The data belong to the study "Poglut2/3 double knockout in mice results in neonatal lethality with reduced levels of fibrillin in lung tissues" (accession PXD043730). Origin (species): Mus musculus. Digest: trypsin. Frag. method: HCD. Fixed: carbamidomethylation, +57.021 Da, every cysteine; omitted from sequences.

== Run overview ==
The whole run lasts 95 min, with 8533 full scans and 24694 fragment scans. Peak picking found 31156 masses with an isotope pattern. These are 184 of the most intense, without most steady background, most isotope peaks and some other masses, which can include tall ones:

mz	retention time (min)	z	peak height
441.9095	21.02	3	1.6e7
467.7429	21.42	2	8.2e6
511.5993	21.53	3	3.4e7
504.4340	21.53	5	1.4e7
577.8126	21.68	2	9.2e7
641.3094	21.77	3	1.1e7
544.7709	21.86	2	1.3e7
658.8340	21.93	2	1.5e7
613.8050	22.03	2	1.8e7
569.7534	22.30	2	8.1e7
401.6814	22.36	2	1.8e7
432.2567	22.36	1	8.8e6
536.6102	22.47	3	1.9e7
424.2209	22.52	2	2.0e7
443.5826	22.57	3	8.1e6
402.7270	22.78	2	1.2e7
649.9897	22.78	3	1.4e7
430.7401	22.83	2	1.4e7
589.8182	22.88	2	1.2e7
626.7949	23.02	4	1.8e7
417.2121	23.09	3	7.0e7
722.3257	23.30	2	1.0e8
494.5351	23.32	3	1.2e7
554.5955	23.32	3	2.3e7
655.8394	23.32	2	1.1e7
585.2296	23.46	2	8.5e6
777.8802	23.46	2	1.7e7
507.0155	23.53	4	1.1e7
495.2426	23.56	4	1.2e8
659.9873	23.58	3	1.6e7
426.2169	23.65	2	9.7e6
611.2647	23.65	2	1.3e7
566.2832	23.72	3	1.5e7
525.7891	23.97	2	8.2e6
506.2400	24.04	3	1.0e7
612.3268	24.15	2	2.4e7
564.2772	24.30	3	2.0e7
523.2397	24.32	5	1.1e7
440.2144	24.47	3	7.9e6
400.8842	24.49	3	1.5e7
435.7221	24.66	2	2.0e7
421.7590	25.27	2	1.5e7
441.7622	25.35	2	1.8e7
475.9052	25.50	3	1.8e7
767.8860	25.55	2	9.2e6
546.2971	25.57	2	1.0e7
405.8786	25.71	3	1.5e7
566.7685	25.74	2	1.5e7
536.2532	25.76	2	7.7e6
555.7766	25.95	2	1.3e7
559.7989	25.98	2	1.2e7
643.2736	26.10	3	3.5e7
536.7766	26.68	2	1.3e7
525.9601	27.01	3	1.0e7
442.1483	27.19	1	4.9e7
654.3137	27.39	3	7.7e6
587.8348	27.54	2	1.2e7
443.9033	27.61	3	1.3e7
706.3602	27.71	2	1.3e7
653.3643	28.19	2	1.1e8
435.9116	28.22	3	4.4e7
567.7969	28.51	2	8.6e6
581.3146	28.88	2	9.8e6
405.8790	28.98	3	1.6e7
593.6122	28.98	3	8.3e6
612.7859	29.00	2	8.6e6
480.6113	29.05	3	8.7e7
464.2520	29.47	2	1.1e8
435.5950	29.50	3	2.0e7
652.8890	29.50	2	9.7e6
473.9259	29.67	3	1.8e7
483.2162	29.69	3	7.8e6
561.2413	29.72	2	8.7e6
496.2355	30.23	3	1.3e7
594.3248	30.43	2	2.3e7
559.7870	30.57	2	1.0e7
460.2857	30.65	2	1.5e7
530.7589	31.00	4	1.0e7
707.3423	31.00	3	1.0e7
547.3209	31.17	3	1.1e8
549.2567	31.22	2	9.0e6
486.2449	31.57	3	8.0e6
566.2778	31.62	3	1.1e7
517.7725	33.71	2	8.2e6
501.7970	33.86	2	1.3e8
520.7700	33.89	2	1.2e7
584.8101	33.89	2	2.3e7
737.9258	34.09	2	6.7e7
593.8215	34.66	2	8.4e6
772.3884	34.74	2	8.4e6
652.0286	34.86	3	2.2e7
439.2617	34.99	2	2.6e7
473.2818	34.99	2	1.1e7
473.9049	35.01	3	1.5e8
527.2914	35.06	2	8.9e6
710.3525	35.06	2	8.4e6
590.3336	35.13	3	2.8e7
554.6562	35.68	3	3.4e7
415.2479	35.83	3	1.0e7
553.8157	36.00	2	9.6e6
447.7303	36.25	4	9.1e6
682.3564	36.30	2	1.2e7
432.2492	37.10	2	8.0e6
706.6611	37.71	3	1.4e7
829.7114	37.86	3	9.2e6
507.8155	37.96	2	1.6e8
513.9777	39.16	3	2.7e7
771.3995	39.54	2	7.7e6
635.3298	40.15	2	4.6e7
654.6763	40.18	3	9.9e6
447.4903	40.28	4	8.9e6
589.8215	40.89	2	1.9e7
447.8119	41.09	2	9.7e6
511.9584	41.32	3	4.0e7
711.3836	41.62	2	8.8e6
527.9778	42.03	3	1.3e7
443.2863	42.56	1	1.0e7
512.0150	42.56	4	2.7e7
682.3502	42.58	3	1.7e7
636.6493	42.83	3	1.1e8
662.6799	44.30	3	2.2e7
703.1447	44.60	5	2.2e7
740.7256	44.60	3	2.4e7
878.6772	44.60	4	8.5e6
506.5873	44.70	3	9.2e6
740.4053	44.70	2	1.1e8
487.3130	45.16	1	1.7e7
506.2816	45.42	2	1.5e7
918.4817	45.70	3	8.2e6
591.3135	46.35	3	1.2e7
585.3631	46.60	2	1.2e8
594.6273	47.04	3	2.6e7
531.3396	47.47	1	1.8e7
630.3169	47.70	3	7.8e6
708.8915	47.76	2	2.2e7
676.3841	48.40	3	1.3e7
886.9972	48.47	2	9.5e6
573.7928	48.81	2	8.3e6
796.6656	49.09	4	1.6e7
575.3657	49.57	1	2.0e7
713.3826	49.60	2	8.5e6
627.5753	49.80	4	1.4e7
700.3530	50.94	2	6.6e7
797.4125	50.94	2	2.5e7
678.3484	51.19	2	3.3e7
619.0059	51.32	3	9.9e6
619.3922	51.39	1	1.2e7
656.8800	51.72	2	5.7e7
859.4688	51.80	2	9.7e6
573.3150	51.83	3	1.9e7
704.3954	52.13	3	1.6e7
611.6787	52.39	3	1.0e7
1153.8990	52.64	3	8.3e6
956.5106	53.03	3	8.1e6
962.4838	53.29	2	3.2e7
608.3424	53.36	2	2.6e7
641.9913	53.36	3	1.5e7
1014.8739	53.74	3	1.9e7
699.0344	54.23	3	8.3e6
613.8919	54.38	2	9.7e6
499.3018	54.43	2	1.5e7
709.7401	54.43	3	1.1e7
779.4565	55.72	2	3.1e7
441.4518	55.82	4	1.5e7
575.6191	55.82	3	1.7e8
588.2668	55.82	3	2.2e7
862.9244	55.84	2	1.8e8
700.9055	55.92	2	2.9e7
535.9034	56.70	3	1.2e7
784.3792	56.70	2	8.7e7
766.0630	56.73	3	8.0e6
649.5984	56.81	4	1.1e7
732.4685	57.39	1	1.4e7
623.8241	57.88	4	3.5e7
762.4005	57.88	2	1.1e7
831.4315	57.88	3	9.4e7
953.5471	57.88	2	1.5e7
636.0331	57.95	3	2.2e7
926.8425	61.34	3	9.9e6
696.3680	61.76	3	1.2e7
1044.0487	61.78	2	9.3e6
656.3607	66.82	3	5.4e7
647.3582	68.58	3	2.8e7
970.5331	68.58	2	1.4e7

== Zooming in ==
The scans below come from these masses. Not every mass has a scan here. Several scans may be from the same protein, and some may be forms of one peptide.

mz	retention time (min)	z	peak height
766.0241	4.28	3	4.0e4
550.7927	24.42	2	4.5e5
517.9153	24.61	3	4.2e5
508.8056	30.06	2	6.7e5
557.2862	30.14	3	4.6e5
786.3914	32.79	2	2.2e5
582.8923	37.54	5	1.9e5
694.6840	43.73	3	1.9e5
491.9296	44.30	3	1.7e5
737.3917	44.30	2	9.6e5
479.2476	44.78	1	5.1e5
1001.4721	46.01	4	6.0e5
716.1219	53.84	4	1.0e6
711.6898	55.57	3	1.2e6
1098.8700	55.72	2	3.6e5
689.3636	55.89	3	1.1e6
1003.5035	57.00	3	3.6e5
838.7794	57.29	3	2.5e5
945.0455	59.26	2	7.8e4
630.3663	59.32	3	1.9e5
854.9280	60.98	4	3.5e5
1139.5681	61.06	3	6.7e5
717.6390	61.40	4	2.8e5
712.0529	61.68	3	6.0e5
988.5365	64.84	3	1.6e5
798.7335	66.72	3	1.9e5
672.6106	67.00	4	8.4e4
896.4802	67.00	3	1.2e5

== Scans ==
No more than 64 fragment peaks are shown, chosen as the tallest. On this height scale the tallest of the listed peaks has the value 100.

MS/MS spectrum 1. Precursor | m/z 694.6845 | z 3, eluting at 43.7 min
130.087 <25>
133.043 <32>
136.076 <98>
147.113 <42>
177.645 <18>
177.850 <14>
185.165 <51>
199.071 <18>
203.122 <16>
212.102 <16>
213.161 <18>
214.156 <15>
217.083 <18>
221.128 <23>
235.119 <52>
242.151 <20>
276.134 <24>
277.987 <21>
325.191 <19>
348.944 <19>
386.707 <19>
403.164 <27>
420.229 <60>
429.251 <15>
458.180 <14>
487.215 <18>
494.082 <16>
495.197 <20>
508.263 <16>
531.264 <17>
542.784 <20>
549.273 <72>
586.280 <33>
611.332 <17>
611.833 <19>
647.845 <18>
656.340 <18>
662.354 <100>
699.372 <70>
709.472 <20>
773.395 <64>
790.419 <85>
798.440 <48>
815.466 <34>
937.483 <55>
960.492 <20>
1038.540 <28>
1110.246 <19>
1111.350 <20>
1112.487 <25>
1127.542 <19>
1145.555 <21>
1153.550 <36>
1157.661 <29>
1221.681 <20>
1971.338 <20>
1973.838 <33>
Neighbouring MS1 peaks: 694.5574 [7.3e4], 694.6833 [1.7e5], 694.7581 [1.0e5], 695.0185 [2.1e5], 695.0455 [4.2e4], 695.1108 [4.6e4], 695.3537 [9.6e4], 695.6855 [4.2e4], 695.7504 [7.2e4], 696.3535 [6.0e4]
Best hit: VLKDNEVMDTFQIECLK
ID confidence: 99%
Source protein: Isoform 2 of Mannan-binding lectin serine protease 1 (Masp1, P98064-2) (or a close relative)
Ion assignments: y1 (147.113); y3 (420.229); y4 (549.273); y5 (662.354); y6 (790.419); y7 (937.483); y8 (1038.540); y9 (1153.550); b2 (213.161); b6 (699.372); b7 (798.440); b10 (1145.555); y1-NH3 (130.087); y4-H2O (531.264); y6-NH3 (773.395); y6-H2O 2+ (386.707); b10-H2O (1127.542); a2 (185.165); internal DT-H2O (199.071); internal QI-CO (214.156); internal DT (217.083); internal QI (242.151); internal FQ (276.134); internal IEC (403.164); internal KDNE (487.215); internal MDTF (495.197); immonium C(cam) (133.043)

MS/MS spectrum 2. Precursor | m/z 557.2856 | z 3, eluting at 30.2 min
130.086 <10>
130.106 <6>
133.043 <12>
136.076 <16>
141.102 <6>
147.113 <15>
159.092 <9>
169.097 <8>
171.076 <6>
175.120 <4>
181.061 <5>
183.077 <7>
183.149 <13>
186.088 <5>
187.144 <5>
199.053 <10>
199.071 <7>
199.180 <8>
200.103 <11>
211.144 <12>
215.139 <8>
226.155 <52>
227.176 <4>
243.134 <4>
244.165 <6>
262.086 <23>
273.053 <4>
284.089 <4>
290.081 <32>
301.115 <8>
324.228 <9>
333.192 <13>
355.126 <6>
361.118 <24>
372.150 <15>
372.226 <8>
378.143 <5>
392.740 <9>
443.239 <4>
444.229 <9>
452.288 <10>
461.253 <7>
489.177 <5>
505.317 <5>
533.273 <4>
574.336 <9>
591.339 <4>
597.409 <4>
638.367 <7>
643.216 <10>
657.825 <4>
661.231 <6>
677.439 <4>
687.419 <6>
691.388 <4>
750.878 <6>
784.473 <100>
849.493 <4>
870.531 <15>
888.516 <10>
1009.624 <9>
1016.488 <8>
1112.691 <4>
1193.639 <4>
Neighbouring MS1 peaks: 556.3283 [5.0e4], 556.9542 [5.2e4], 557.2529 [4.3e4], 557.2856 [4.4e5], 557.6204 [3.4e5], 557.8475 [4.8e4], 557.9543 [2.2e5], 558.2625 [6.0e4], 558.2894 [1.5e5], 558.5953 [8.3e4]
Best hit: CEAQGDPKPLIQWK
ID confidence: 99%
Source protein: Inactive tyrosine-protein kinase 7 (Ptk7, Q8BKG3)
Ion assignments: y1 (147.113); y2 (333.192); y3 (461.253); y4 (574.336); y5 (687.419); y6 (784.473); y6 2+ (392.740); y8 (1009.624); y8 2+ (505.317); y10 2+ (591.339); b2 (290.081); b3 (361.118); b4 (489.177); b6 (661.231); y1-NH3 (130.086); y3-H2O (443.239); y3-NH3 (444.229); b6-H2O (643.216); a1 (133.043); a2 (262.086); internal PL-CO (183.149); internal QG (186.088); internal LI-CO (199.180); internal AQ (200.103); internal PL (211.144); internal PK (226.155); internal LI (227.176); internal QGD (301.115); internal PLI (324.228); internal AQGD (372.150); internal PLIQ (452.288); internal PLIQW (638.367); internal PKPLIQ (677.439); immonium W (159.092)

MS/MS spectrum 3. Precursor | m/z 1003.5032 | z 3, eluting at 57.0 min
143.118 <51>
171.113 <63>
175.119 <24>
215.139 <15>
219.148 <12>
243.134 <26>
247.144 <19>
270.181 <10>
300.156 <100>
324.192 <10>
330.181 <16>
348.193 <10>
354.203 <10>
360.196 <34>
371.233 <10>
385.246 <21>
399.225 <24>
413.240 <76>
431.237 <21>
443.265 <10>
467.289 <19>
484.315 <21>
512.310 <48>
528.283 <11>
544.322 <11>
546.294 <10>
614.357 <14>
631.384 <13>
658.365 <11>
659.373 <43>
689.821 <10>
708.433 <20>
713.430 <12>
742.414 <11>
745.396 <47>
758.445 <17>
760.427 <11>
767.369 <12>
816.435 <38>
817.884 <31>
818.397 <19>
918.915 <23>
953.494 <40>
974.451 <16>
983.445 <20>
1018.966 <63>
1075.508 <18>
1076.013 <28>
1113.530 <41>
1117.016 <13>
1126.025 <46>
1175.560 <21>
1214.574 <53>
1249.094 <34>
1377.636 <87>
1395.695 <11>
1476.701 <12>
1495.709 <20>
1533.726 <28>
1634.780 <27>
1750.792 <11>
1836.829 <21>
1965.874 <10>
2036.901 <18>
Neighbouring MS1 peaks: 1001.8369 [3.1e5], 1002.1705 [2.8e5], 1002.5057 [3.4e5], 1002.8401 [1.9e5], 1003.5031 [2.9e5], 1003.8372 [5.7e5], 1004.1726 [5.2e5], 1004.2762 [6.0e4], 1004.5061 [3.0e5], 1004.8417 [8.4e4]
Best hit: GLELVFVTIAESDTGVYTCHASNLAGQR
ID confidence: 99%
Source protein: Inactive tyrosine-protein kinase 7 (Ptk7, Q8BKG3)
Ion assignments: y1 (175.119); y3 (360.196); y4 (431.237); y5 (544.322); y6 (658.365); y7 (745.396); y8 (816.435); y9 (953.494); y10 (1113.530); y11 (1214.574); y12 (1377.636); y13 (1476.701); y14 (1533.726); y14 2+ (767.369); y15 (1634.780); y15 2+ (817.884); y17 (1836.829); y17 2+ (918.915); y18 (1965.874); y18 2+ (983.445); y19 (2036.901); y19 2+ (1018.966); y20 2+ (1075.508); y21 2+ (1126.025); y22 2+ (1175.560); y23 2+ (1249.094); b2 (171.113); b3 (300.156); b4 (413.240); b5 (512.310); b6 (659.373); b7 (758.445); y21-H2O 2+ (1117.016); a2 (143.118); a4 (385.246); a5 (484.315); a6 (631.384); internal TI (215.139); internal VF-CO (219.148); internal LE (243.134); internal VF (247.144); internal FVT-H2O (330.181); internal FVT (348.193); y20 2+ 13C (1076.013)

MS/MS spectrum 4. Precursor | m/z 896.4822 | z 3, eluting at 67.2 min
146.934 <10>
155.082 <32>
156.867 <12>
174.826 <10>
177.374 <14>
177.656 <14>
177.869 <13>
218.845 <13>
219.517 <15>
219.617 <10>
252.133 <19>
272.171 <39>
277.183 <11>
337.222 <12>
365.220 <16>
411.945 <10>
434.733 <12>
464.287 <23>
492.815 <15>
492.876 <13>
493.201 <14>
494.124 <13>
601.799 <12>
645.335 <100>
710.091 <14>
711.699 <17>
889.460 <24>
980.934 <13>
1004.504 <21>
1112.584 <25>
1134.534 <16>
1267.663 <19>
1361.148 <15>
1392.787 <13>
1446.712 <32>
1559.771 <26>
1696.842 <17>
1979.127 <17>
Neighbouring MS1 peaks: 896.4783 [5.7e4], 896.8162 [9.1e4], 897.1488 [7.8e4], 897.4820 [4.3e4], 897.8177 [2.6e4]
Best hit: GPPIVLEATLHLAEIEDMLPFEPR
ID confidence: 90%
Source protein: Inactive tyrosine-protein kinase 7 (Ptk7, Q8BKG3)
Ion assignments: y2 (272.171); y5 (645.335); y7 (889.460); y8 (1004.504); y12 (1446.712); y13 (1559.771); y14 (1696.842); y19 2+ (1112.584); b2 (155.082); b3 (252.133); b4 (365.220); b5 (464.287); a4 (337.222)

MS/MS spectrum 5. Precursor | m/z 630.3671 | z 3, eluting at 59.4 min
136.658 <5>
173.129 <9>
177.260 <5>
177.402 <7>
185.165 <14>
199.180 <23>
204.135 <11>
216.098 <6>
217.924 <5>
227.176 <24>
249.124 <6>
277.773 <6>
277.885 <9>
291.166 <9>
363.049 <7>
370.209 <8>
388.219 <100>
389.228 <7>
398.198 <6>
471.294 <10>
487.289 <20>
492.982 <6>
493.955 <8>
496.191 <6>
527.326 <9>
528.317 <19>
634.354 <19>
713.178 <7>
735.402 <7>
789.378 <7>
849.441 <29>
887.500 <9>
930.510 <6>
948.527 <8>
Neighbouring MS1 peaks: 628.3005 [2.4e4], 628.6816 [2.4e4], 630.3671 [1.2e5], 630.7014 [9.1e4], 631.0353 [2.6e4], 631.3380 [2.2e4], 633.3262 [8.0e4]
Best hit: ILVNSITSLVNTFVPSGK
ID confidence: 99%
Source protein: Acid ceramidase (Asah1, Q9WV54)
Ion assignments: y2 (204.135); y3 (291.166); y4 (388.219); y5 (487.289); y6 (634.354); y7 (735.402); y8 (849.441); y9 (948.527); b2 (227.176); b5 (527.326); y4-H2O (370.209); y9-H2O (930.510); a2 (199.180); internal NT (216.098); internal TF (249.124)

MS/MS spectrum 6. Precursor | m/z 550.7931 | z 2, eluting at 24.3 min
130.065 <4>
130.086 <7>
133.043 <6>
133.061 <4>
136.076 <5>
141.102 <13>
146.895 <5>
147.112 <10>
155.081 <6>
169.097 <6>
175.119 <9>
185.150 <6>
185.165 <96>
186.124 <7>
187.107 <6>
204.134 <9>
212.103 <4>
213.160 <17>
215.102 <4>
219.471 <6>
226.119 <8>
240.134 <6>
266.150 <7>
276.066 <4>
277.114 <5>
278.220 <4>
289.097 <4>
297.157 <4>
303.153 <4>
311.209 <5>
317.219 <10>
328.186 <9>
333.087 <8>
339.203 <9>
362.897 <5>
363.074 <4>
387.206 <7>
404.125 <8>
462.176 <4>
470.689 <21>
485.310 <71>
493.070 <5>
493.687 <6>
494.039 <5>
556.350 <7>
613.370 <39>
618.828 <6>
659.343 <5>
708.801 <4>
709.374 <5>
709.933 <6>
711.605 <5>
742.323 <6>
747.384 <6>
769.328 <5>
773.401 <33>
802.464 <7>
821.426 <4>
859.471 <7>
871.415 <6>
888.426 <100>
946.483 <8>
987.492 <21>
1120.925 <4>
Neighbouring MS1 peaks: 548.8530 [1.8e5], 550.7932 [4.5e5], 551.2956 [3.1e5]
Best hit: IVDCGAPAGLK
ID confidence: 95%
Source protein: Isoform 2 of Mannan-binding lectin serine protease 1 (Masp1, P98064-2) (or a close relative)
Ion assignments: y1 (147.112); y3 (317.219); y5 (485.310); y6 (556.350); y7 (613.370); y8 (773.401); y8 2+ (387.206); y9 (888.426); y10 (987.492); b2 (213.160); b3 (328.186); y1-NH3 (130.086); a2 (185.165); internal AP-CO (141.102); internal AP (169.097); internal VD-CO (187.107); internal VD (215.102); internal GAP (226.119); internal APA (240.134); internal DC (276.066); internal CGA (289.097); internal GAPA (297.157); internal DCG (333.087); internal PAGL (339.203); internal DCGA (404.125); immonium C(cam) (133.043)

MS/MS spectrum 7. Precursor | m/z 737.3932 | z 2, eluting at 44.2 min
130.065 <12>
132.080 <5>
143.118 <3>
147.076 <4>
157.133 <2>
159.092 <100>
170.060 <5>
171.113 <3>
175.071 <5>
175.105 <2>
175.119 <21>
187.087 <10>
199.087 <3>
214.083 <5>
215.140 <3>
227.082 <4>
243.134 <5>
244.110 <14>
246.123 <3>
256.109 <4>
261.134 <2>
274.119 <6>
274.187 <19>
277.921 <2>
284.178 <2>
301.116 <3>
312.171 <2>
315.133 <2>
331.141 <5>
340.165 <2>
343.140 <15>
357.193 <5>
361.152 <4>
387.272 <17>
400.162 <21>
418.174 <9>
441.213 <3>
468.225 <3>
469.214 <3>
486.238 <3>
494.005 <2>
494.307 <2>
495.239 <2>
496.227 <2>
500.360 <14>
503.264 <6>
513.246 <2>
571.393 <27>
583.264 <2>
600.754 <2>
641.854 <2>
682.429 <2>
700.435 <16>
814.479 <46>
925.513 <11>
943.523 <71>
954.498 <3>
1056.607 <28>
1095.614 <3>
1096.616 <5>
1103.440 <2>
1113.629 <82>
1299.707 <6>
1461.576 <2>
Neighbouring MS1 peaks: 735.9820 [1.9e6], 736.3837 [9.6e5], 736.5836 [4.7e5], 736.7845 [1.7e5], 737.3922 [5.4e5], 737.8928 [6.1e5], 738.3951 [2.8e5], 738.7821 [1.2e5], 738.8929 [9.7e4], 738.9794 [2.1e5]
Best hit: SSWGLENEALIVR
ID confidence: 99%
Source protein: Interleukin-1 receptor-like 1 (Il1rl1, P14719)
Ion assignments: y1 (175.119); y2 (274.187); y3 (387.272); y4 (500.360); y5 (571.393); y6 (700.435); y7 (814.479); y8 (943.523); y9 (1056.607); y10 (1113.629); y11 (1299.707); b2 (175.071); b3 (361.152); b4 (418.174); y6-H2O (682.429); y8-H2O (925.513); y10-H2O (1095.614); b3-H2O (343.140); b4-H2O (400.162); b5-H2O (513.246); a2 (147.076); internal GL-CO (143.118); internal GL (171.113); internal LE-CO (215.140); internal LE (243.134); internal WG (244.110); internal SW-CO (246.123); internal SW-H2O (256.109); internal SW (274.119); internal NEA (315.133); internal SWG (331.141); internal WGL (357.193); internal WGLE (486.238); immonium W (159.092)

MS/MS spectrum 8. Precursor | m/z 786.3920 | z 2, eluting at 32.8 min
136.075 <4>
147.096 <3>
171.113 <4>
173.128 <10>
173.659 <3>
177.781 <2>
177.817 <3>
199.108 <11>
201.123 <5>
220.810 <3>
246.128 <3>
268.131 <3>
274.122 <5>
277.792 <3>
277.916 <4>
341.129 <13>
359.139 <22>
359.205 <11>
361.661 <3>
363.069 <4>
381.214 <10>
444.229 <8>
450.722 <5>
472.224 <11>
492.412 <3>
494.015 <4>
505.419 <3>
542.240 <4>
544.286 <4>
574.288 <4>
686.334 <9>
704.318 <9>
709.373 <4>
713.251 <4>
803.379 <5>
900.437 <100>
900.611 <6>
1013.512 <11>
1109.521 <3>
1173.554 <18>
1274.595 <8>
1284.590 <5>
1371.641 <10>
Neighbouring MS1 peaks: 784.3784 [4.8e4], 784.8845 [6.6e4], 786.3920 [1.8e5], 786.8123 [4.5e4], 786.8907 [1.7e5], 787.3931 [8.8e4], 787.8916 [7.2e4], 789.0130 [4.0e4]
Best hit: SLPTCLPVCGQPSR
ID confidence: 99%
Source protein: Isoform 2 of Mannan-binding lectin serine protease 1 (Masp1, P98064-2) (or a close relative)
Ion assignments: y3 (359.205); y5 (544.286); y6 (704.318); y7 (803.379); y8 (900.437); y8 2+ (450.722); y9 (1013.512); y10 (1173.554); y11 (1274.595); y12 (1371.641); y12 2+ (686.334); b2 (201.123); b4-H2O (381.214); a2 (173.128); internal PT-CO (171.113); internal PT (199.108); internal CL-CO (246.128); internal CL (274.122); internal PTC-H2O (341.129); internal PTC (359.139); internal LPTC (472.224); internal PVCGQ (542.240)

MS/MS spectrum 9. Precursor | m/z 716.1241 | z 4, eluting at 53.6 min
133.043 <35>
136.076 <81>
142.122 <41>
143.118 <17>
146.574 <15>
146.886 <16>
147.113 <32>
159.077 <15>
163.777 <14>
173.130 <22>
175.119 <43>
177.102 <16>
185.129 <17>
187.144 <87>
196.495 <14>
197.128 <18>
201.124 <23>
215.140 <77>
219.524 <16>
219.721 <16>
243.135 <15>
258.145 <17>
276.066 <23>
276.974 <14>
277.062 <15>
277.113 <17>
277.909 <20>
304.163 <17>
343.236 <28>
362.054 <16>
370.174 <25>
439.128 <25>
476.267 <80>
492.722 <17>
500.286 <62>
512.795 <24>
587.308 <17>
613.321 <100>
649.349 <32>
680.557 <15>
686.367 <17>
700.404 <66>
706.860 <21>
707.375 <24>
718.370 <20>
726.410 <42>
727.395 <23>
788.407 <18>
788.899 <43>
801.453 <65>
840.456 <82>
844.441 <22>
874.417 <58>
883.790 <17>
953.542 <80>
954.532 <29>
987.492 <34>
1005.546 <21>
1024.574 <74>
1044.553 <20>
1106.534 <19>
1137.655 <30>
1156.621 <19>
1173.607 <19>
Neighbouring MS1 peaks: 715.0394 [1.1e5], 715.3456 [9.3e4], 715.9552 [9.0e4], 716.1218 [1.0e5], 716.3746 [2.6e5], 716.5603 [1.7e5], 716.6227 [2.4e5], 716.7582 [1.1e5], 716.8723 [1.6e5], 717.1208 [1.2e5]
Best hit: ITGVTEKDLSLEYDCLALNLHGMIR
ID confidence: 99%
Source protein: Interleukin-1 receptor-like 1 (Il1rl1, P14719)
Ion assignments: y1 (175.119); y4 (476.267); y5 (613.321); y6 (726.410); y7 (840.456); y8 (953.542); y9 (1024.574); y9 2+ (512.795); y10 (1137.655); y11 2+ (649.349); y12 2+ (706.860); y13 2+ (788.407); b2 (215.140); b8 (844.441); b10 (1044.553); b2-H2O (197.128); a2 (187.144); internal TG (159.077); internal VT-CO (173.130); internal LA (185.129); internal VT (201.124); internal LE (243.135); internal EK (258.145); internal DC (276.066); internal YDC (439.128); immonium C(cam) (133.043); immonium Y (136.076)

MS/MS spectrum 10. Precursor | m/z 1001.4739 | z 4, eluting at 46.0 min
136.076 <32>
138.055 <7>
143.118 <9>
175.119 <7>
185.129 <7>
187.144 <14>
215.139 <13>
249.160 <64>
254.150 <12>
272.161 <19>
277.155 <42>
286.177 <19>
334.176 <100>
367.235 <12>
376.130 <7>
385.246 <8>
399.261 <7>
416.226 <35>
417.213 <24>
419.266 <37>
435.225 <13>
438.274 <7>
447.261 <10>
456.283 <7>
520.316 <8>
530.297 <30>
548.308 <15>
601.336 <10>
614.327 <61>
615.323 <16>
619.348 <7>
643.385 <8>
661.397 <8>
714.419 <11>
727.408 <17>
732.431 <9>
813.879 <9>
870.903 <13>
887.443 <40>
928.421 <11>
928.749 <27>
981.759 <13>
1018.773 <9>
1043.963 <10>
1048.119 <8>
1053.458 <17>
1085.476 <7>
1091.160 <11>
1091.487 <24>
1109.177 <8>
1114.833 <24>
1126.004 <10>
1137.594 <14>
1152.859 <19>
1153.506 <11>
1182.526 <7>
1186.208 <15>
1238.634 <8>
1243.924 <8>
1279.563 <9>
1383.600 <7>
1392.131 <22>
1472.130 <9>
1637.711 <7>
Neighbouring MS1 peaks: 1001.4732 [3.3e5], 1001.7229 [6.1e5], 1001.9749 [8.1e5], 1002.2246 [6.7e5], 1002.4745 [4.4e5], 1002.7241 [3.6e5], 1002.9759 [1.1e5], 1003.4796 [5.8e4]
Best hit: LYGITIALSQCPQGHNYCSVNNGGCTHLCLPTPGSR
ID confidence: 99%
Source protein: Nidogen-1 (Nid1, P10493)
Ion assignments: y1 (175.119); y4 (416.226); y6 (614.327); y7 (727.408); y8 (887.443); y10 (1137.594); y11 (1238.634); y15 2+ (813.879); y16 2+ (870.903); y19 2+ (1043.963); y21 2+ (1182.526); y23 2+ (1279.563); y25 2+ (1392.131); y25 3+ (928.421); y26 2+ (1472.130); y26 3+ (981.759); y28 3+ (1053.458); y29 3+ (1091.160); y30 3+ (1114.833); y32 3+ (1186.208); b2 (277.155); b3 (334.176); b4 (447.261); b5 (548.308); b6 (661.397); b7 (732.431); y8-H2O 2+ (435.225); y25-NH3 2+ (1383.600); b5-H2O (530.297); b6-H2O (643.385); b7-H2O (714.419); a2 (249.160); a4 (419.266); a5 (520.316); internal IA (185.129); internal IT-CO (187.144); internal IT (215.139); internal GIT-H2O (254.150); internal GIT (272.161); internal TIA (286.177); internal SQC (376.130); internal GITI (385.246); internal ITIA (399.261); immonium Y (136.076); y25 3+ 13C (928.749); y29 3+ 13C (1091.487)

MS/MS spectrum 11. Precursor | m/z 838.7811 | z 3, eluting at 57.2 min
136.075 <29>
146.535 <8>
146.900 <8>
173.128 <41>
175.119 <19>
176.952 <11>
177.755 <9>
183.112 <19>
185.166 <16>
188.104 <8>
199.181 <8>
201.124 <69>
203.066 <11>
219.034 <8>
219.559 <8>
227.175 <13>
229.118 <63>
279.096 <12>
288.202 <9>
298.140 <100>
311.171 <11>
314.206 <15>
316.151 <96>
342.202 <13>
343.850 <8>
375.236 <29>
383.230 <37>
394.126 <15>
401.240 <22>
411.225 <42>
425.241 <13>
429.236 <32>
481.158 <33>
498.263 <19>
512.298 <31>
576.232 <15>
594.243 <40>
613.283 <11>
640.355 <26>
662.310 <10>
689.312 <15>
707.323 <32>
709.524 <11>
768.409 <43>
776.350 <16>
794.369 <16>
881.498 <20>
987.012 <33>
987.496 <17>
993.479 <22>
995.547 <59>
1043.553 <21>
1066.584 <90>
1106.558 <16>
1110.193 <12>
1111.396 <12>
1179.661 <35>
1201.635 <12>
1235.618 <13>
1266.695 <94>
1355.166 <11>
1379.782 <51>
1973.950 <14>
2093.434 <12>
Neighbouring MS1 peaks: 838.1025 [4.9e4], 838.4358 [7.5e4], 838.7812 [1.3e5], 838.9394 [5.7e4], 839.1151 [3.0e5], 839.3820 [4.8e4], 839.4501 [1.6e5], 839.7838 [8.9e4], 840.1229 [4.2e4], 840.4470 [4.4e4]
Best hit: LDSLLSDYDILSLANIQQHSIR
ID confidence: 99%
Source protein: Disintegrin and metalloproteinase domain-containing protein 17 (Adam17, Q9Z0F8)
Ion assignments: y1 (175.119); y2 (288.202); y3 (375.236); y4 (512.298); y5 (640.355); y6 (768.409); y7 (881.498); y8 (995.547); y9 (1066.584); y10 (1179.661); y11 (1266.695); y12 (1379.782); y17 2+ (987.012); y18 2+ (1043.553); b2 (229.118); b3 (316.151); b4 (429.236); b3-H2O (298.140); b4-H2O (411.225); a2 (201.124); a4 (401.240); internal LL-CO (199.181); internal DS (203.066); internal LL (227.175); internal SLL (314.206); internal DIL (342.202); internal DYD (394.126); internal SDYD (481.158); immonium Y (136.075)

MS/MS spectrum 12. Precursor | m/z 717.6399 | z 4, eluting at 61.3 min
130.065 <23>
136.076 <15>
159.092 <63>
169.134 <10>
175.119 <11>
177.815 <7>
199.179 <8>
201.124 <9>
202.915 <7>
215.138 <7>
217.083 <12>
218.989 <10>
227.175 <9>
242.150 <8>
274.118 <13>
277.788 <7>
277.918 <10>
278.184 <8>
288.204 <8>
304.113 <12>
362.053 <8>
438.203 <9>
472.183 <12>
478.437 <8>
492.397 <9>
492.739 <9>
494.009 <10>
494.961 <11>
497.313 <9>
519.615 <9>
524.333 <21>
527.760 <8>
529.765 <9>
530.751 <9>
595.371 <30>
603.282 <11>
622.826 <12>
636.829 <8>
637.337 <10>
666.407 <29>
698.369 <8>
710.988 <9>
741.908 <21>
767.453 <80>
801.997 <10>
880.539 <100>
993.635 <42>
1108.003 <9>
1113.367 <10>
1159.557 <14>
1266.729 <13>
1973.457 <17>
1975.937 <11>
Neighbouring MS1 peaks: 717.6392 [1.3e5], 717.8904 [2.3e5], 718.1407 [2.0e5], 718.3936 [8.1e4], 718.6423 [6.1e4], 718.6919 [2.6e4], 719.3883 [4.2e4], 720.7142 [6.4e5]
Best hit: VPNDKWFGSGALLSESWILTAAHVLR
ID confidence: 90%
Source protein: Isoform 2 of Mannan-binding lectin serine protease 1 (Masp1, P98064-2) (or a close relative)
Ion assignments: y1 (175.119); y2 (288.204); y4 (524.333); y5 (595.371); y6 (666.407); y7 (767.453); y8 (880.539); y9 (993.635); y9 2+ (497.313); y11 (1266.729); y13 2+ (741.908); b11 (1159.557); b12 2+ (636.829); a2 (169.134); internal LL-CO (199.179); internal LS (201.124); internal LT (215.138); internal SE (217.083); internal LL (227.175); internal GAL (242.150); internal SW (274.118); internal SES (304.113); immonium W (159.092)

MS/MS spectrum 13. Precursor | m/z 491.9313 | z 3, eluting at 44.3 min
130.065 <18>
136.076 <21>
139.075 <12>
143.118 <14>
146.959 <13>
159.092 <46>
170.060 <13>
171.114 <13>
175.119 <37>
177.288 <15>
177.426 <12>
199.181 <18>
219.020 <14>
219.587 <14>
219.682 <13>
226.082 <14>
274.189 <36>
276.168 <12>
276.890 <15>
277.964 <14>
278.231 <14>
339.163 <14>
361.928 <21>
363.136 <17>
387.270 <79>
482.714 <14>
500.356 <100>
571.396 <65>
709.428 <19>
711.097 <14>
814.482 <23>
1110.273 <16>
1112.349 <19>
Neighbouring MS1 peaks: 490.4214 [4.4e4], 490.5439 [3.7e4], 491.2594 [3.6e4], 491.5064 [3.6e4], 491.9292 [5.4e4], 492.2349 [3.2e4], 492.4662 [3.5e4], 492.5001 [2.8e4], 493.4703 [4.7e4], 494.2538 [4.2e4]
The same neutral mass as scan 7, at another charge and at about the same time. Recurring here: that scan's y1, y2, y3, y4, y5 and y7.
Best hit: SSWGLENEALIVR
ID confidence: 99%
Source protein: Interleukin-1 receptor-like 1 (Il1rl1, P14719)
Ion assignments: y1 (175.119); y2 (274.189); y3 (387.270); y4 (500.356); y5 (571.396); y7 (814.482); internal GL-CO (143.118); internal GL (171.114); immonium W (159.092)

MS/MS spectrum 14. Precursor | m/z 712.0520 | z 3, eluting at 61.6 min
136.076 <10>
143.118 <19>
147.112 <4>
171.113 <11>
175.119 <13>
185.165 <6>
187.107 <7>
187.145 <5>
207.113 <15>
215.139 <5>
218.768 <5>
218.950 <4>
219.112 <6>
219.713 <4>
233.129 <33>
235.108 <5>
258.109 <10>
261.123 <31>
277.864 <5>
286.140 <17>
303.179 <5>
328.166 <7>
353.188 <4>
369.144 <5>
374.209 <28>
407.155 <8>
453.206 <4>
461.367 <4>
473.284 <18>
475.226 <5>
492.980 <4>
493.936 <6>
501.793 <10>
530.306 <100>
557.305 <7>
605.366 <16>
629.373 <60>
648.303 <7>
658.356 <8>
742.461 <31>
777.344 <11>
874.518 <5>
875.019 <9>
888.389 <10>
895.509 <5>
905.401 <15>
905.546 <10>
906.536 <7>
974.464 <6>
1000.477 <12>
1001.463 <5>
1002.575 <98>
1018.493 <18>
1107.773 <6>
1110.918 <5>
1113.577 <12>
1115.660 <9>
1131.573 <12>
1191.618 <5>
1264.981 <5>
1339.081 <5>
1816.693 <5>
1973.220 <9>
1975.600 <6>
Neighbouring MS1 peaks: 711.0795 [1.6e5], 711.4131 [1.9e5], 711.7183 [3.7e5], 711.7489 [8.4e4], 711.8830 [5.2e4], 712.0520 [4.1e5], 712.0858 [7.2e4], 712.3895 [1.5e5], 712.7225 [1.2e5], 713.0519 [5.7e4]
Best hit: unassigned
Part of the spectrum fits: SFGDLQEQILPYLVGVAQR [z=3] - y1 (175.119); b2 (235.108); y2 (303.179); b4 (407.155); y4 (473.284); y5 (530.306); y6 (629.373); b6 (648.303); y7 (742.461); b7 (777.344); b8 (905.401); y9 (1002.575); y10 (1115.660); b10 (1131.573)

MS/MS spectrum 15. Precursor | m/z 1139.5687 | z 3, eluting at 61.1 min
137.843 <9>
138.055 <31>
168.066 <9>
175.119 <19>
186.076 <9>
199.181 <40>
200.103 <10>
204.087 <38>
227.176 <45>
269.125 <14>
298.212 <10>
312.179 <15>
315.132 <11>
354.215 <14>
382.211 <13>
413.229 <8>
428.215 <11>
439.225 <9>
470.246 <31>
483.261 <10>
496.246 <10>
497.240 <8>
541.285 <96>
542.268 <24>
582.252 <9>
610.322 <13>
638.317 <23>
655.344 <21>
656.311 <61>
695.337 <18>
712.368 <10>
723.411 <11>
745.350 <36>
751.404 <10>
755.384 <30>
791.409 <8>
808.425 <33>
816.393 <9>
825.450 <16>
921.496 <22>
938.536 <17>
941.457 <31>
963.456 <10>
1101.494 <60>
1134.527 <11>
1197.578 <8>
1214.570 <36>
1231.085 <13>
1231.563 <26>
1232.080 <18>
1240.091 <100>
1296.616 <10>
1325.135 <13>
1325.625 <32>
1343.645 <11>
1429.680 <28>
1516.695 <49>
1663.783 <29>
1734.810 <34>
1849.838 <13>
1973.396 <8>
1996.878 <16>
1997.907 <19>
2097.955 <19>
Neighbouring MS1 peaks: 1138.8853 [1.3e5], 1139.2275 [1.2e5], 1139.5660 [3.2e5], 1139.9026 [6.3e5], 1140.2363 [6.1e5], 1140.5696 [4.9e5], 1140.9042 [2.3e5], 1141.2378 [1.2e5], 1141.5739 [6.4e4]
Best hit: ILAQDNLGLPNGLTFDAFSSQLCWVDAGTHR
ID confidence: 99%
Source protein: Nidogen-1 (Nid1, P10493)
Ion assignments: y1 (175.119); y2 (312.179); y3 (413.229); y4 (470.246); y5 (541.285); y6 (656.311); y7 (755.384); y8 (941.457); y9 (1101.494); y10 (1214.570); y12 (1429.680); y13 (1516.695); y14 (1663.783); y15 (1734.810); y16 (1849.838); y17 (1996.878); y18 (2097.955); y20 2+ (1134.527); y22 2+ (1240.091); y23 2+ (1296.616); y24 2+ (1325.135); b2 (227.176); b3 (298.212); b6 (655.344); b8 (825.450); b9 (938.536); y11-NH3 (1325.625); y22-H2O 2+ (1231.085); y22-NH3 2+ (1231.563); b6-NH3 (638.317); b7-NH3 (751.404); b8-NH3 (808.425); b9-NH3 (921.496); a2 (199.181); internal AQ (200.103); internal PNG (269.125); internal AQD (315.132); internal GLPN (382.211); internal LAQD (428.215); internal PNGLT (483.261)

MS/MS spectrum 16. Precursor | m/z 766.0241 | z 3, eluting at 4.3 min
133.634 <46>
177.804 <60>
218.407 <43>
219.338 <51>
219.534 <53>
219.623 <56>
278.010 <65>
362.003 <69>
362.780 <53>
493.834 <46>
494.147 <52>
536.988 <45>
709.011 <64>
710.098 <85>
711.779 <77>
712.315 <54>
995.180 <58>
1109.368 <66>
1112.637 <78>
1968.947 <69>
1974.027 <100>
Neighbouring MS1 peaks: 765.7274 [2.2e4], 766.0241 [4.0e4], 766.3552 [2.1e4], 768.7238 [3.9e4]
Best hit: no confident match

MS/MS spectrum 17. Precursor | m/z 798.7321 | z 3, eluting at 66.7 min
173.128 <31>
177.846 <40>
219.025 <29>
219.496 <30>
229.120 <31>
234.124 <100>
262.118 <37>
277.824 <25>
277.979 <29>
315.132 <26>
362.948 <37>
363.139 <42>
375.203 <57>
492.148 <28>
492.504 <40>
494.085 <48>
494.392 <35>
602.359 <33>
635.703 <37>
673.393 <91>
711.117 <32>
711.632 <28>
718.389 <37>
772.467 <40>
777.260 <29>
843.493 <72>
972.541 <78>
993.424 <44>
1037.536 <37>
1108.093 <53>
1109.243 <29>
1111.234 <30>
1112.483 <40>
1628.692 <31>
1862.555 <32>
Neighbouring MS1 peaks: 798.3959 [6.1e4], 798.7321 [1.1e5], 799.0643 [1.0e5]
Best hit: none found

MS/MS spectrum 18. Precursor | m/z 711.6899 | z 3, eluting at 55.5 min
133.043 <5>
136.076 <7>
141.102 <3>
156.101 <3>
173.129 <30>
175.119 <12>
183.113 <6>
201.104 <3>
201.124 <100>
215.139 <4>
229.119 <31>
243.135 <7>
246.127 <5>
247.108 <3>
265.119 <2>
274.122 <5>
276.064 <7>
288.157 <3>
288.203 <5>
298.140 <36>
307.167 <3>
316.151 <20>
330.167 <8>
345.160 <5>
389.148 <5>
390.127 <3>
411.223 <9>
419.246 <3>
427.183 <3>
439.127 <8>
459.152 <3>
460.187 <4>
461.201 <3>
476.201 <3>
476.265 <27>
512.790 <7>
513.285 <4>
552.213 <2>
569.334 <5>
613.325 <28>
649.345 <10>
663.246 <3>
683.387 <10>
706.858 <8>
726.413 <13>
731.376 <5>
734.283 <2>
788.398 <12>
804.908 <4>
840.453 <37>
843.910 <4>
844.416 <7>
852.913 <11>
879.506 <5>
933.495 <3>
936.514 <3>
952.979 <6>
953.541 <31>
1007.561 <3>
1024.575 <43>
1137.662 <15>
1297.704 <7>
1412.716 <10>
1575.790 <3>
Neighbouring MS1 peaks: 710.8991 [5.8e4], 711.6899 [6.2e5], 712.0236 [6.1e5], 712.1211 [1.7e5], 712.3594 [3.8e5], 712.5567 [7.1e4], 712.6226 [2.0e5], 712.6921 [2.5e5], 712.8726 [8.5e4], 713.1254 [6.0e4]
Relative to scan 9, this peptide measures about 728.42 Da lighter. Shared peaks include scan 9's y7, y8, y9, y9 2+, y10, y11 2+, y12 2+ and y13 2+.
Best hit: DLSLEYDCLALNLHGMIR
ID confidence: 99%
Source protein: Interleukin-1 receptor-like 1 (Il1rl1, P14719)
Ion assignments: y1 (175.119); y2 (288.203); y3 (419.246); y4 (476.265); y5 (613.325); y5 2+ (307.167); y6 (726.413); y7 (840.453); y8 (953.541); y9 (1024.575); y9 2+ (512.790); y10 (1137.662); y10 2+ (569.334); y11 (1297.704); y11 2+ (649.345); y12 (1412.716); y12 2+ (706.858); y13 (1575.790); y13 2+ (788.398); y14 2+ (852.913); y16 2+ (952.979); b2 (229.119); b3 (316.151); y8-NH3 (936.514); y9-NH3 (1007.561); y14-H2O 2+ (843.910); y14-NH3 2+ (844.416); b3-H2O (298.140); b4-H2O (411.223); a2 (201.124); a3 (288.157); internal LE-CO (215.139); internal LE (243.135); internal CL-CO (246.127); internal CL (274.122); internal DC (276.064); internal SLE (330.167); internal CLA (345.160); internal DCL (389.148); internal YDC (439.127); internal DCLA (460.187); internal YDCL (552.213); immonium C(cam) (133.043); immonium Y (136.076)

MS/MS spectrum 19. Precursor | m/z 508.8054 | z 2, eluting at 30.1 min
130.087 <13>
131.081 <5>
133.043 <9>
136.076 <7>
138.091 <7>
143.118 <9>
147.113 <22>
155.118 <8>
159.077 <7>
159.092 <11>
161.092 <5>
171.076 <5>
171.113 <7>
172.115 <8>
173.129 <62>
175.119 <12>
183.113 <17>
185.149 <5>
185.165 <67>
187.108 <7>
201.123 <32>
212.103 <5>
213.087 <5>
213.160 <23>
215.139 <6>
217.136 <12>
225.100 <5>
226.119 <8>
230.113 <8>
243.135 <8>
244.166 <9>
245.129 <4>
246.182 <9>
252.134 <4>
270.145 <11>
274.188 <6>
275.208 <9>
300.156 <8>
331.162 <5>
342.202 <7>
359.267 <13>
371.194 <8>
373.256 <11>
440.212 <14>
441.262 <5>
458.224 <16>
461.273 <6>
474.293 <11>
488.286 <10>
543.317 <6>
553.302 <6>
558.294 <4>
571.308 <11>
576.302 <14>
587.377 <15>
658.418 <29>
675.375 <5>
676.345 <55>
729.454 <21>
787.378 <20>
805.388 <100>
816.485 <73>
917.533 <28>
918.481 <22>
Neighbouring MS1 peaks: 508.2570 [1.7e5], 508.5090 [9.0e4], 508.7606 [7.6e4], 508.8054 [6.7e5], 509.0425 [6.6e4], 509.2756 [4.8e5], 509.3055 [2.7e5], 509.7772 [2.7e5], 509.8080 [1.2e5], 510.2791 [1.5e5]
Best hit: VTSAALDLVK
ID confidence: 99%
Source protein: Phospholipid transfer protein (Pltp, P55065)
Ion assignments: y1 (147.113); y2 (246.182); y3 (359.267); y4 (474.293); y5 (587.377); y6 (658.418); y7 (729.454); y8 (816.485); y9 (917.533); b2 (201.123); b6 (543.317); y1-NH3 (130.087); b2-H2O (183.113); b3-H2O (270.145); a2 (173.129); internal SAA-H2O (212.103); internal SAA (230.113); internal ALD (300.156); internal TSAA (331.162); internal AALD (371.194)
Probably mixed in: VLEGMDVVR [z=2] - y1 (175.119); b2 (213.160); y2 (274.188); b3 (342.202); y3 (373.256); y4 (488.286); y6 (676.345); y7 (805.388)

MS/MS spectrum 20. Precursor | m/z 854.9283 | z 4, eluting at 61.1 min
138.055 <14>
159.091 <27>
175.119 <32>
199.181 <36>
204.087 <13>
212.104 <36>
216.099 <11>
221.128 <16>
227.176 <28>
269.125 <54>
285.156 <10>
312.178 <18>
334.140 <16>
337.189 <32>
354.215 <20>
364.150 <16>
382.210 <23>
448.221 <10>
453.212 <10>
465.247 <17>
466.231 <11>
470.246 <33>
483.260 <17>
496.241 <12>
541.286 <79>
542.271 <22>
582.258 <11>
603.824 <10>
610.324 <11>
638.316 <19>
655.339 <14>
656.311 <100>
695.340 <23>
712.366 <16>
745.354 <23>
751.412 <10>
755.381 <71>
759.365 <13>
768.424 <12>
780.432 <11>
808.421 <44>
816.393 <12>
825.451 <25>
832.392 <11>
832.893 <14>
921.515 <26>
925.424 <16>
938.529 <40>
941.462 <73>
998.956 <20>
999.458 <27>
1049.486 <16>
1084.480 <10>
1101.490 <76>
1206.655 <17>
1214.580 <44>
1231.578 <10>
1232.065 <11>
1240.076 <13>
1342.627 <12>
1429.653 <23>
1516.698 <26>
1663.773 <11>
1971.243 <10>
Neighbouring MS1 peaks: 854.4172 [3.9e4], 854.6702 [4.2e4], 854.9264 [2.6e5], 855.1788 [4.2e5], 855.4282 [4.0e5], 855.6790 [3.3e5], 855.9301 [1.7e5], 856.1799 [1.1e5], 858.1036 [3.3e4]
The same neutral mass as scan 15, in a different charge state and at about the same time. The peaks in common include scan 15's y7, y8, y9, y10, y12, y13, y14 and y22 2+.
Best hit: ILAQDNLGLPNGLTFDAFSSQLCWVDAGTHR
ID confidence: 99%
Source protein: Nidogen-1 (Nid1, P10493)
Ion assignments: y1 (175.119); y2 (312.178); y4 (470.246); y5 (541.286); y6 (656.311); y7 (755.381); y8 (941.462); y9 (1101.490); y10 (1214.580); y11 (1342.627); y11 3+ (448.221); y12 (1429.653); y13 (1516.698); y14 (1663.773); y14 2+ (832.392); y16 2+ (925.424); y17 2+ (998.956); y18 2+ (1049.486); y22 2+ (1240.076); b2 (227.176); b6 (655.339); b7 (768.424); b8 (825.451); b9 (938.529); b12 (1206.655); y9-NH3 (1084.480); y22-NH3 2+ (1231.578); b6-NH3 (638.316); b7-NH3 (751.412); b8-NH3 (808.421); b9-NH3 (921.515); a2 (199.181); internal PN (212.104); internal SQ (216.099); internal PNG (269.125); internal NLG (285.156); internal FDA (334.140); internal TFD (364.150); internal GLPN (382.210); internal PNGLT (483.260); immonium W (159.091); y14 2+ 13C (832.893); y17 2+ 13C (999.458)

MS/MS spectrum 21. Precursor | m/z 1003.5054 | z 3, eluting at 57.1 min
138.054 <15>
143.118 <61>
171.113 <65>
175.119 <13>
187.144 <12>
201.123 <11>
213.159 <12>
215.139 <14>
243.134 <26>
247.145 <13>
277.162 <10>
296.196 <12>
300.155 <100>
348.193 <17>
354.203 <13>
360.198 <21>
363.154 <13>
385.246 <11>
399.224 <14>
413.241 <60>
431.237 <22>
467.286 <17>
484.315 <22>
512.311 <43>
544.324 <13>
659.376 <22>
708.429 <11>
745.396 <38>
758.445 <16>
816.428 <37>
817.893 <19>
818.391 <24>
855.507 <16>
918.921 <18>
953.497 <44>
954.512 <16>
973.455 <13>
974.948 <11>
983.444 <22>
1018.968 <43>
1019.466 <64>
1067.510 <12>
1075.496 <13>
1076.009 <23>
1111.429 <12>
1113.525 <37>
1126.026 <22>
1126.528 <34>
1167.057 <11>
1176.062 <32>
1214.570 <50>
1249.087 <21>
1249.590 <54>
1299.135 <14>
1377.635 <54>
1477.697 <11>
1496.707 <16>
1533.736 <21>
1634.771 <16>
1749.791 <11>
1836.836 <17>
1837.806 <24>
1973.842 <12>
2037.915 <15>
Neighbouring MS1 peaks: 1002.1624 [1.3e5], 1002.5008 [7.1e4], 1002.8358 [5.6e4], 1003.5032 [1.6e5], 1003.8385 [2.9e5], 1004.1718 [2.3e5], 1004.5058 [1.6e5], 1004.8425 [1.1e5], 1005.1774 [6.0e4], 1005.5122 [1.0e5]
The same precursor as scan 3 and at about the same time. Shared peaks include that scan's y15 2+, y17, y17 2+, y18 2+, y19 2+, y20 2+, y21 2+ and y23 2+.
Best hit: GLELVFVTIAESDTGVYTCHASNLAGQR
ID confidence: 99%
Source protein: Inactive tyrosine-protein kinase 7 (Ptk7, Q8BKG3)
Ion assignments: y1 (175.119); y3 (360.198); y4 (431.237); y5 (544.324); y7 (745.396); y8 (816.428); y9 (953.497); y10 (1113.525); y11 (1214.570); y12 (1377.635); y14 (1533.736); y15 (1634.771); y15 2+ (817.893); y16 (1749.791); y17 (1836.836); y17 2+ (918.921); y18 2+ (983.444); y19 2+ (1018.968); y20 2+ (1075.496); y21 2+ (1126.026); y23 2+ (1249.087); b2 (171.113); b3 (300.155); b4 (413.241); b5 (512.311); b6 (659.376); b7 (758.445); b22 2+ (1176.062); b22-H2O 2+ (1167.057); a2 (143.118); a4 (385.246); a5 (484.315); internal TI-CO (187.144); internal VT (201.123); internal LV (213.159); internal TI (215.139); internal LE (243.134); internal VF (247.145); internal FVT (348.193); y15 2+ 13C (818.391); y19 2+ 13C (1019.466); y21 2+ 13C (1126.528); y23 2+ 13C (1249.590)

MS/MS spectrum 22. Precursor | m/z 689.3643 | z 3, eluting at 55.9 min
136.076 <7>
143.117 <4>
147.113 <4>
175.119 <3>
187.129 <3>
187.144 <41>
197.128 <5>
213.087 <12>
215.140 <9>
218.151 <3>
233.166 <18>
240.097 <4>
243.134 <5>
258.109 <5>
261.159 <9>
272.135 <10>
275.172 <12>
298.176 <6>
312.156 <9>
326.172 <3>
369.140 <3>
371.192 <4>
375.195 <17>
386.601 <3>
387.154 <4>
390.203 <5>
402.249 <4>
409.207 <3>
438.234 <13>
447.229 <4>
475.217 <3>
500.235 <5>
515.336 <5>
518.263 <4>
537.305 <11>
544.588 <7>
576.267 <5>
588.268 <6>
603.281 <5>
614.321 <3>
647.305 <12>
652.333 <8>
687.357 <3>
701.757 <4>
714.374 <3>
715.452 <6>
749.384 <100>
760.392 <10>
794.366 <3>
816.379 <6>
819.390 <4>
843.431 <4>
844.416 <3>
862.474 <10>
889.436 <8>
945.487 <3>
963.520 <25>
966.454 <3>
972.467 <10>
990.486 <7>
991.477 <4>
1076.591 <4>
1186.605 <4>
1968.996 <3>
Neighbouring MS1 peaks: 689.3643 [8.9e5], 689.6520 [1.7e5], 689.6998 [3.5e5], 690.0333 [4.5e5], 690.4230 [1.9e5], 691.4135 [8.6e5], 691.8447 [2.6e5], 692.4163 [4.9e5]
Best hit: FLEQELETITIPDVYGAK
ID confidence: 99%
Source protein: Phospholipid transfer protein (Pltp, P55065)
Ion assignments: y1 (147.113); y2 (218.151); y3 (275.172); y4 (438.234); y5 (537.305); y6 (652.333); y7 (749.384); y7 2+ (375.195); y8 (862.474); y9 (963.520); y10 (1076.591); b2 (261.159); b3 (390.203); b4 (518.263); b5 (647.305); b6 (760.392); b7 (889.436); b8 (990.486); b8-H2O (972.467); b10-H2O (1186.605); a2 (233.166); internal TI-CO (187.144); internal TI-H2O (197.128); internal PD (213.087); internal TI (215.140); internal EQ-H2O (240.097); internal LE (243.134); internal EQ (258.109); internal PDV (312.156); internal IPD (326.172); internal EQE-H2O (369.140); internal LEQ (371.192); internal EQE (387.154); internal PDVY (475.217); internal LEQE (500.235); internal PDVYGA (603.281); immonium Y (136.076)

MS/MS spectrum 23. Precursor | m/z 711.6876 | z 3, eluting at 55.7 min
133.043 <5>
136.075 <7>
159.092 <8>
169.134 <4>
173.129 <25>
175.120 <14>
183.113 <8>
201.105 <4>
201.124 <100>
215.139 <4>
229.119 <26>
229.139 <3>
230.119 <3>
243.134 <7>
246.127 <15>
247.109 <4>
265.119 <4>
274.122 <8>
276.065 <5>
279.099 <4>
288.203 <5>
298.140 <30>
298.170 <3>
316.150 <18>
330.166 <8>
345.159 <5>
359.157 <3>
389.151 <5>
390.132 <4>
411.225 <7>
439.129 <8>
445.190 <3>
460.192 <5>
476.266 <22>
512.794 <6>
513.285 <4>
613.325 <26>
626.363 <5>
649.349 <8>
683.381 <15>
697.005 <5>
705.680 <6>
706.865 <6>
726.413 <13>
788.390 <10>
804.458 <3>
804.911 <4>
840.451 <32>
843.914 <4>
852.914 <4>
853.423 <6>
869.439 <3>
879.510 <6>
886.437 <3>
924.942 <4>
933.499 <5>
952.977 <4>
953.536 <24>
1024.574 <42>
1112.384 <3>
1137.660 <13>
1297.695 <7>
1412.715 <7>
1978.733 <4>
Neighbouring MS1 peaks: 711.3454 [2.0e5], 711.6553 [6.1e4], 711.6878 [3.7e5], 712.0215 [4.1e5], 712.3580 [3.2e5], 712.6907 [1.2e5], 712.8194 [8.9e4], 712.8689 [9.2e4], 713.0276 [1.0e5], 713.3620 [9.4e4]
Same precursor as scan 18 and at about the same time. Shared peaks include that scan's y10, y11, y11 2+, y12, y12 2+, y13 2+, y14 2+ and y16 2+.
Best hit: DLSLEYDCLALNLHGMIR
ID confidence: 99%
Source protein: Interleukin-1 receptor-like 1 (Il1rl1, P14719)
Ion assignments: y1 (175.120); y2 (288.203); y4 (476.266); y5 (613.325); y6 (726.413); y7 (840.451); y8 (953.536); y9 (1024.574); y9 2+ (512.794); y10 (1137.660); y11 (1297.695); y11 2+ (649.349); y12 (1412.715); y12 2+ (706.865); y13 2+ (788.390); y14 2+ (852.914); y16 2+ (952.977); b2 (229.119); b3 (316.150); y14-H2O 2+ (843.914); b3-H2O (298.140); b4-H2O (411.225); a2 (201.124); parent-H2O 3+ (705.680); internal LE-CO (215.139); internal LE (243.134); internal CL-CO (246.127); internal CL (274.122); internal DC (276.065); internal YD (279.099); internal SLE (330.166); internal CLA (345.159); internal DCL (389.151); internal YDC (439.129); immonium C(cam) (133.043); immonium Y (136.075); y14 2+ 13C (853.423)
Probably mixed in: VREQLGPVTQEFWDNLEKETASLR [z=4] - b5 (626.363); b6 (683.381); y7 (804.458); b8 (879.510); y8 (933.499)

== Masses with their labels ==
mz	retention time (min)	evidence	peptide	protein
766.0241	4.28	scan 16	unknown	-
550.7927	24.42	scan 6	IVDCGAPAGLK	Masp1 (or a close relative)
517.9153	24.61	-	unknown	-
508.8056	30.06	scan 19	VTSAALDLVK	Pltp
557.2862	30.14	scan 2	CEAQGDPKPLIQWK	Ptk7
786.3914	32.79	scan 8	SLPTCLPVCGQPSR	Masp1 (or a close relative)
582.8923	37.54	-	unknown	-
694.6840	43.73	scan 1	VLKDNEVMDTFQIECLK	Masp1 (or a close relative)
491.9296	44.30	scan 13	SSWGLENEALIVR	Il1rl1
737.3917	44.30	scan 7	SSWGLENEALIVR	Il1rl1
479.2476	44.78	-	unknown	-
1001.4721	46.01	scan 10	LYGITIALSQCPQGHNYCSVNNGGCTHLCLPTPGSR	Nid1
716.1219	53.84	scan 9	ITGVTEKDLSLEYDCLALNLHGMIR	Il1rl1
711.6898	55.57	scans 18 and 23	DLSLEYDCLALNLHGMIR	Il1rl1
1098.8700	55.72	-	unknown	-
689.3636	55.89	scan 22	FLEQELETITIPDVYGAK	Pltp
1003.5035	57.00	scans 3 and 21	GLELVFVTIAESDTGVYTCHASNLAGQR	Ptk7
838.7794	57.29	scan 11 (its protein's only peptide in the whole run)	LDSLLSDYDILSLANIQQHSIR	Adam17 (rests on one peptide)
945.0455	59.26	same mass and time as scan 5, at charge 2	ILVNSITSLVNTFVPSGK	Asah1
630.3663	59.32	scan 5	ILVNSITSLVNTFVPSGK	Asah1
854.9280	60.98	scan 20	ILAQDNLGLPNGLTFDAFSSQLCWVDAGTHR	Nid1
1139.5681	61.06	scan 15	ILAQDNLGLPNGLTFDAFSSQLCWVDAGTHR	Nid1
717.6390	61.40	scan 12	VPNDKWFGSGALLSESWILTAAHVLR	Masp1 (or a close relative)
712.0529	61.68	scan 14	unknown	-
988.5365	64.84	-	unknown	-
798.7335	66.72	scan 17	unknown	-
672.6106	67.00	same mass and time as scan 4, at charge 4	GPPIVLEATLHLAEIEDMLPFEPR	Ptk7
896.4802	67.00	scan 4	GPPIVLEATLHLAEIEDMLPFEPR	Ptk7

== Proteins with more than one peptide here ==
- Scans 1, 6, 8 and 12: 4 peptides of Isoform 2 of Mannan-binding lectin serine protease 1 (Masp1, P98064-2). These scans cover residues 340-356, 369-379, 433-446 and 480-505 of its 733 residues. Each could also come from a close relative.
- Scans 2, 3, 4 and 21: 3 peptides of Inactive tyrosine-protein kinase 7 (Ptk7, Q8BKG3). These scans cover residues 300-323, 365-392 and 605-618 of its 1062 residues.
- Scans 7, 9, 13, 18 and 23: 3 peptides of Interleukin-1 receptor-like 1 (Il1rl1, P14719). These scans cover residues 29-41 and 294-318 of its 567 residues.
- Scans 10, 15 and 20: 2 peptides of Nidogen-1 (Nid1, P10493). These scans cover residues 1100-1130 and 1193-1228 of its 1245 residues.
- Scans 19 and 22: 2 peptides of Phospholipid transfer protein (Pltp, P55065). These scans cover residues 26-35 and 41-58 of its 493 residues.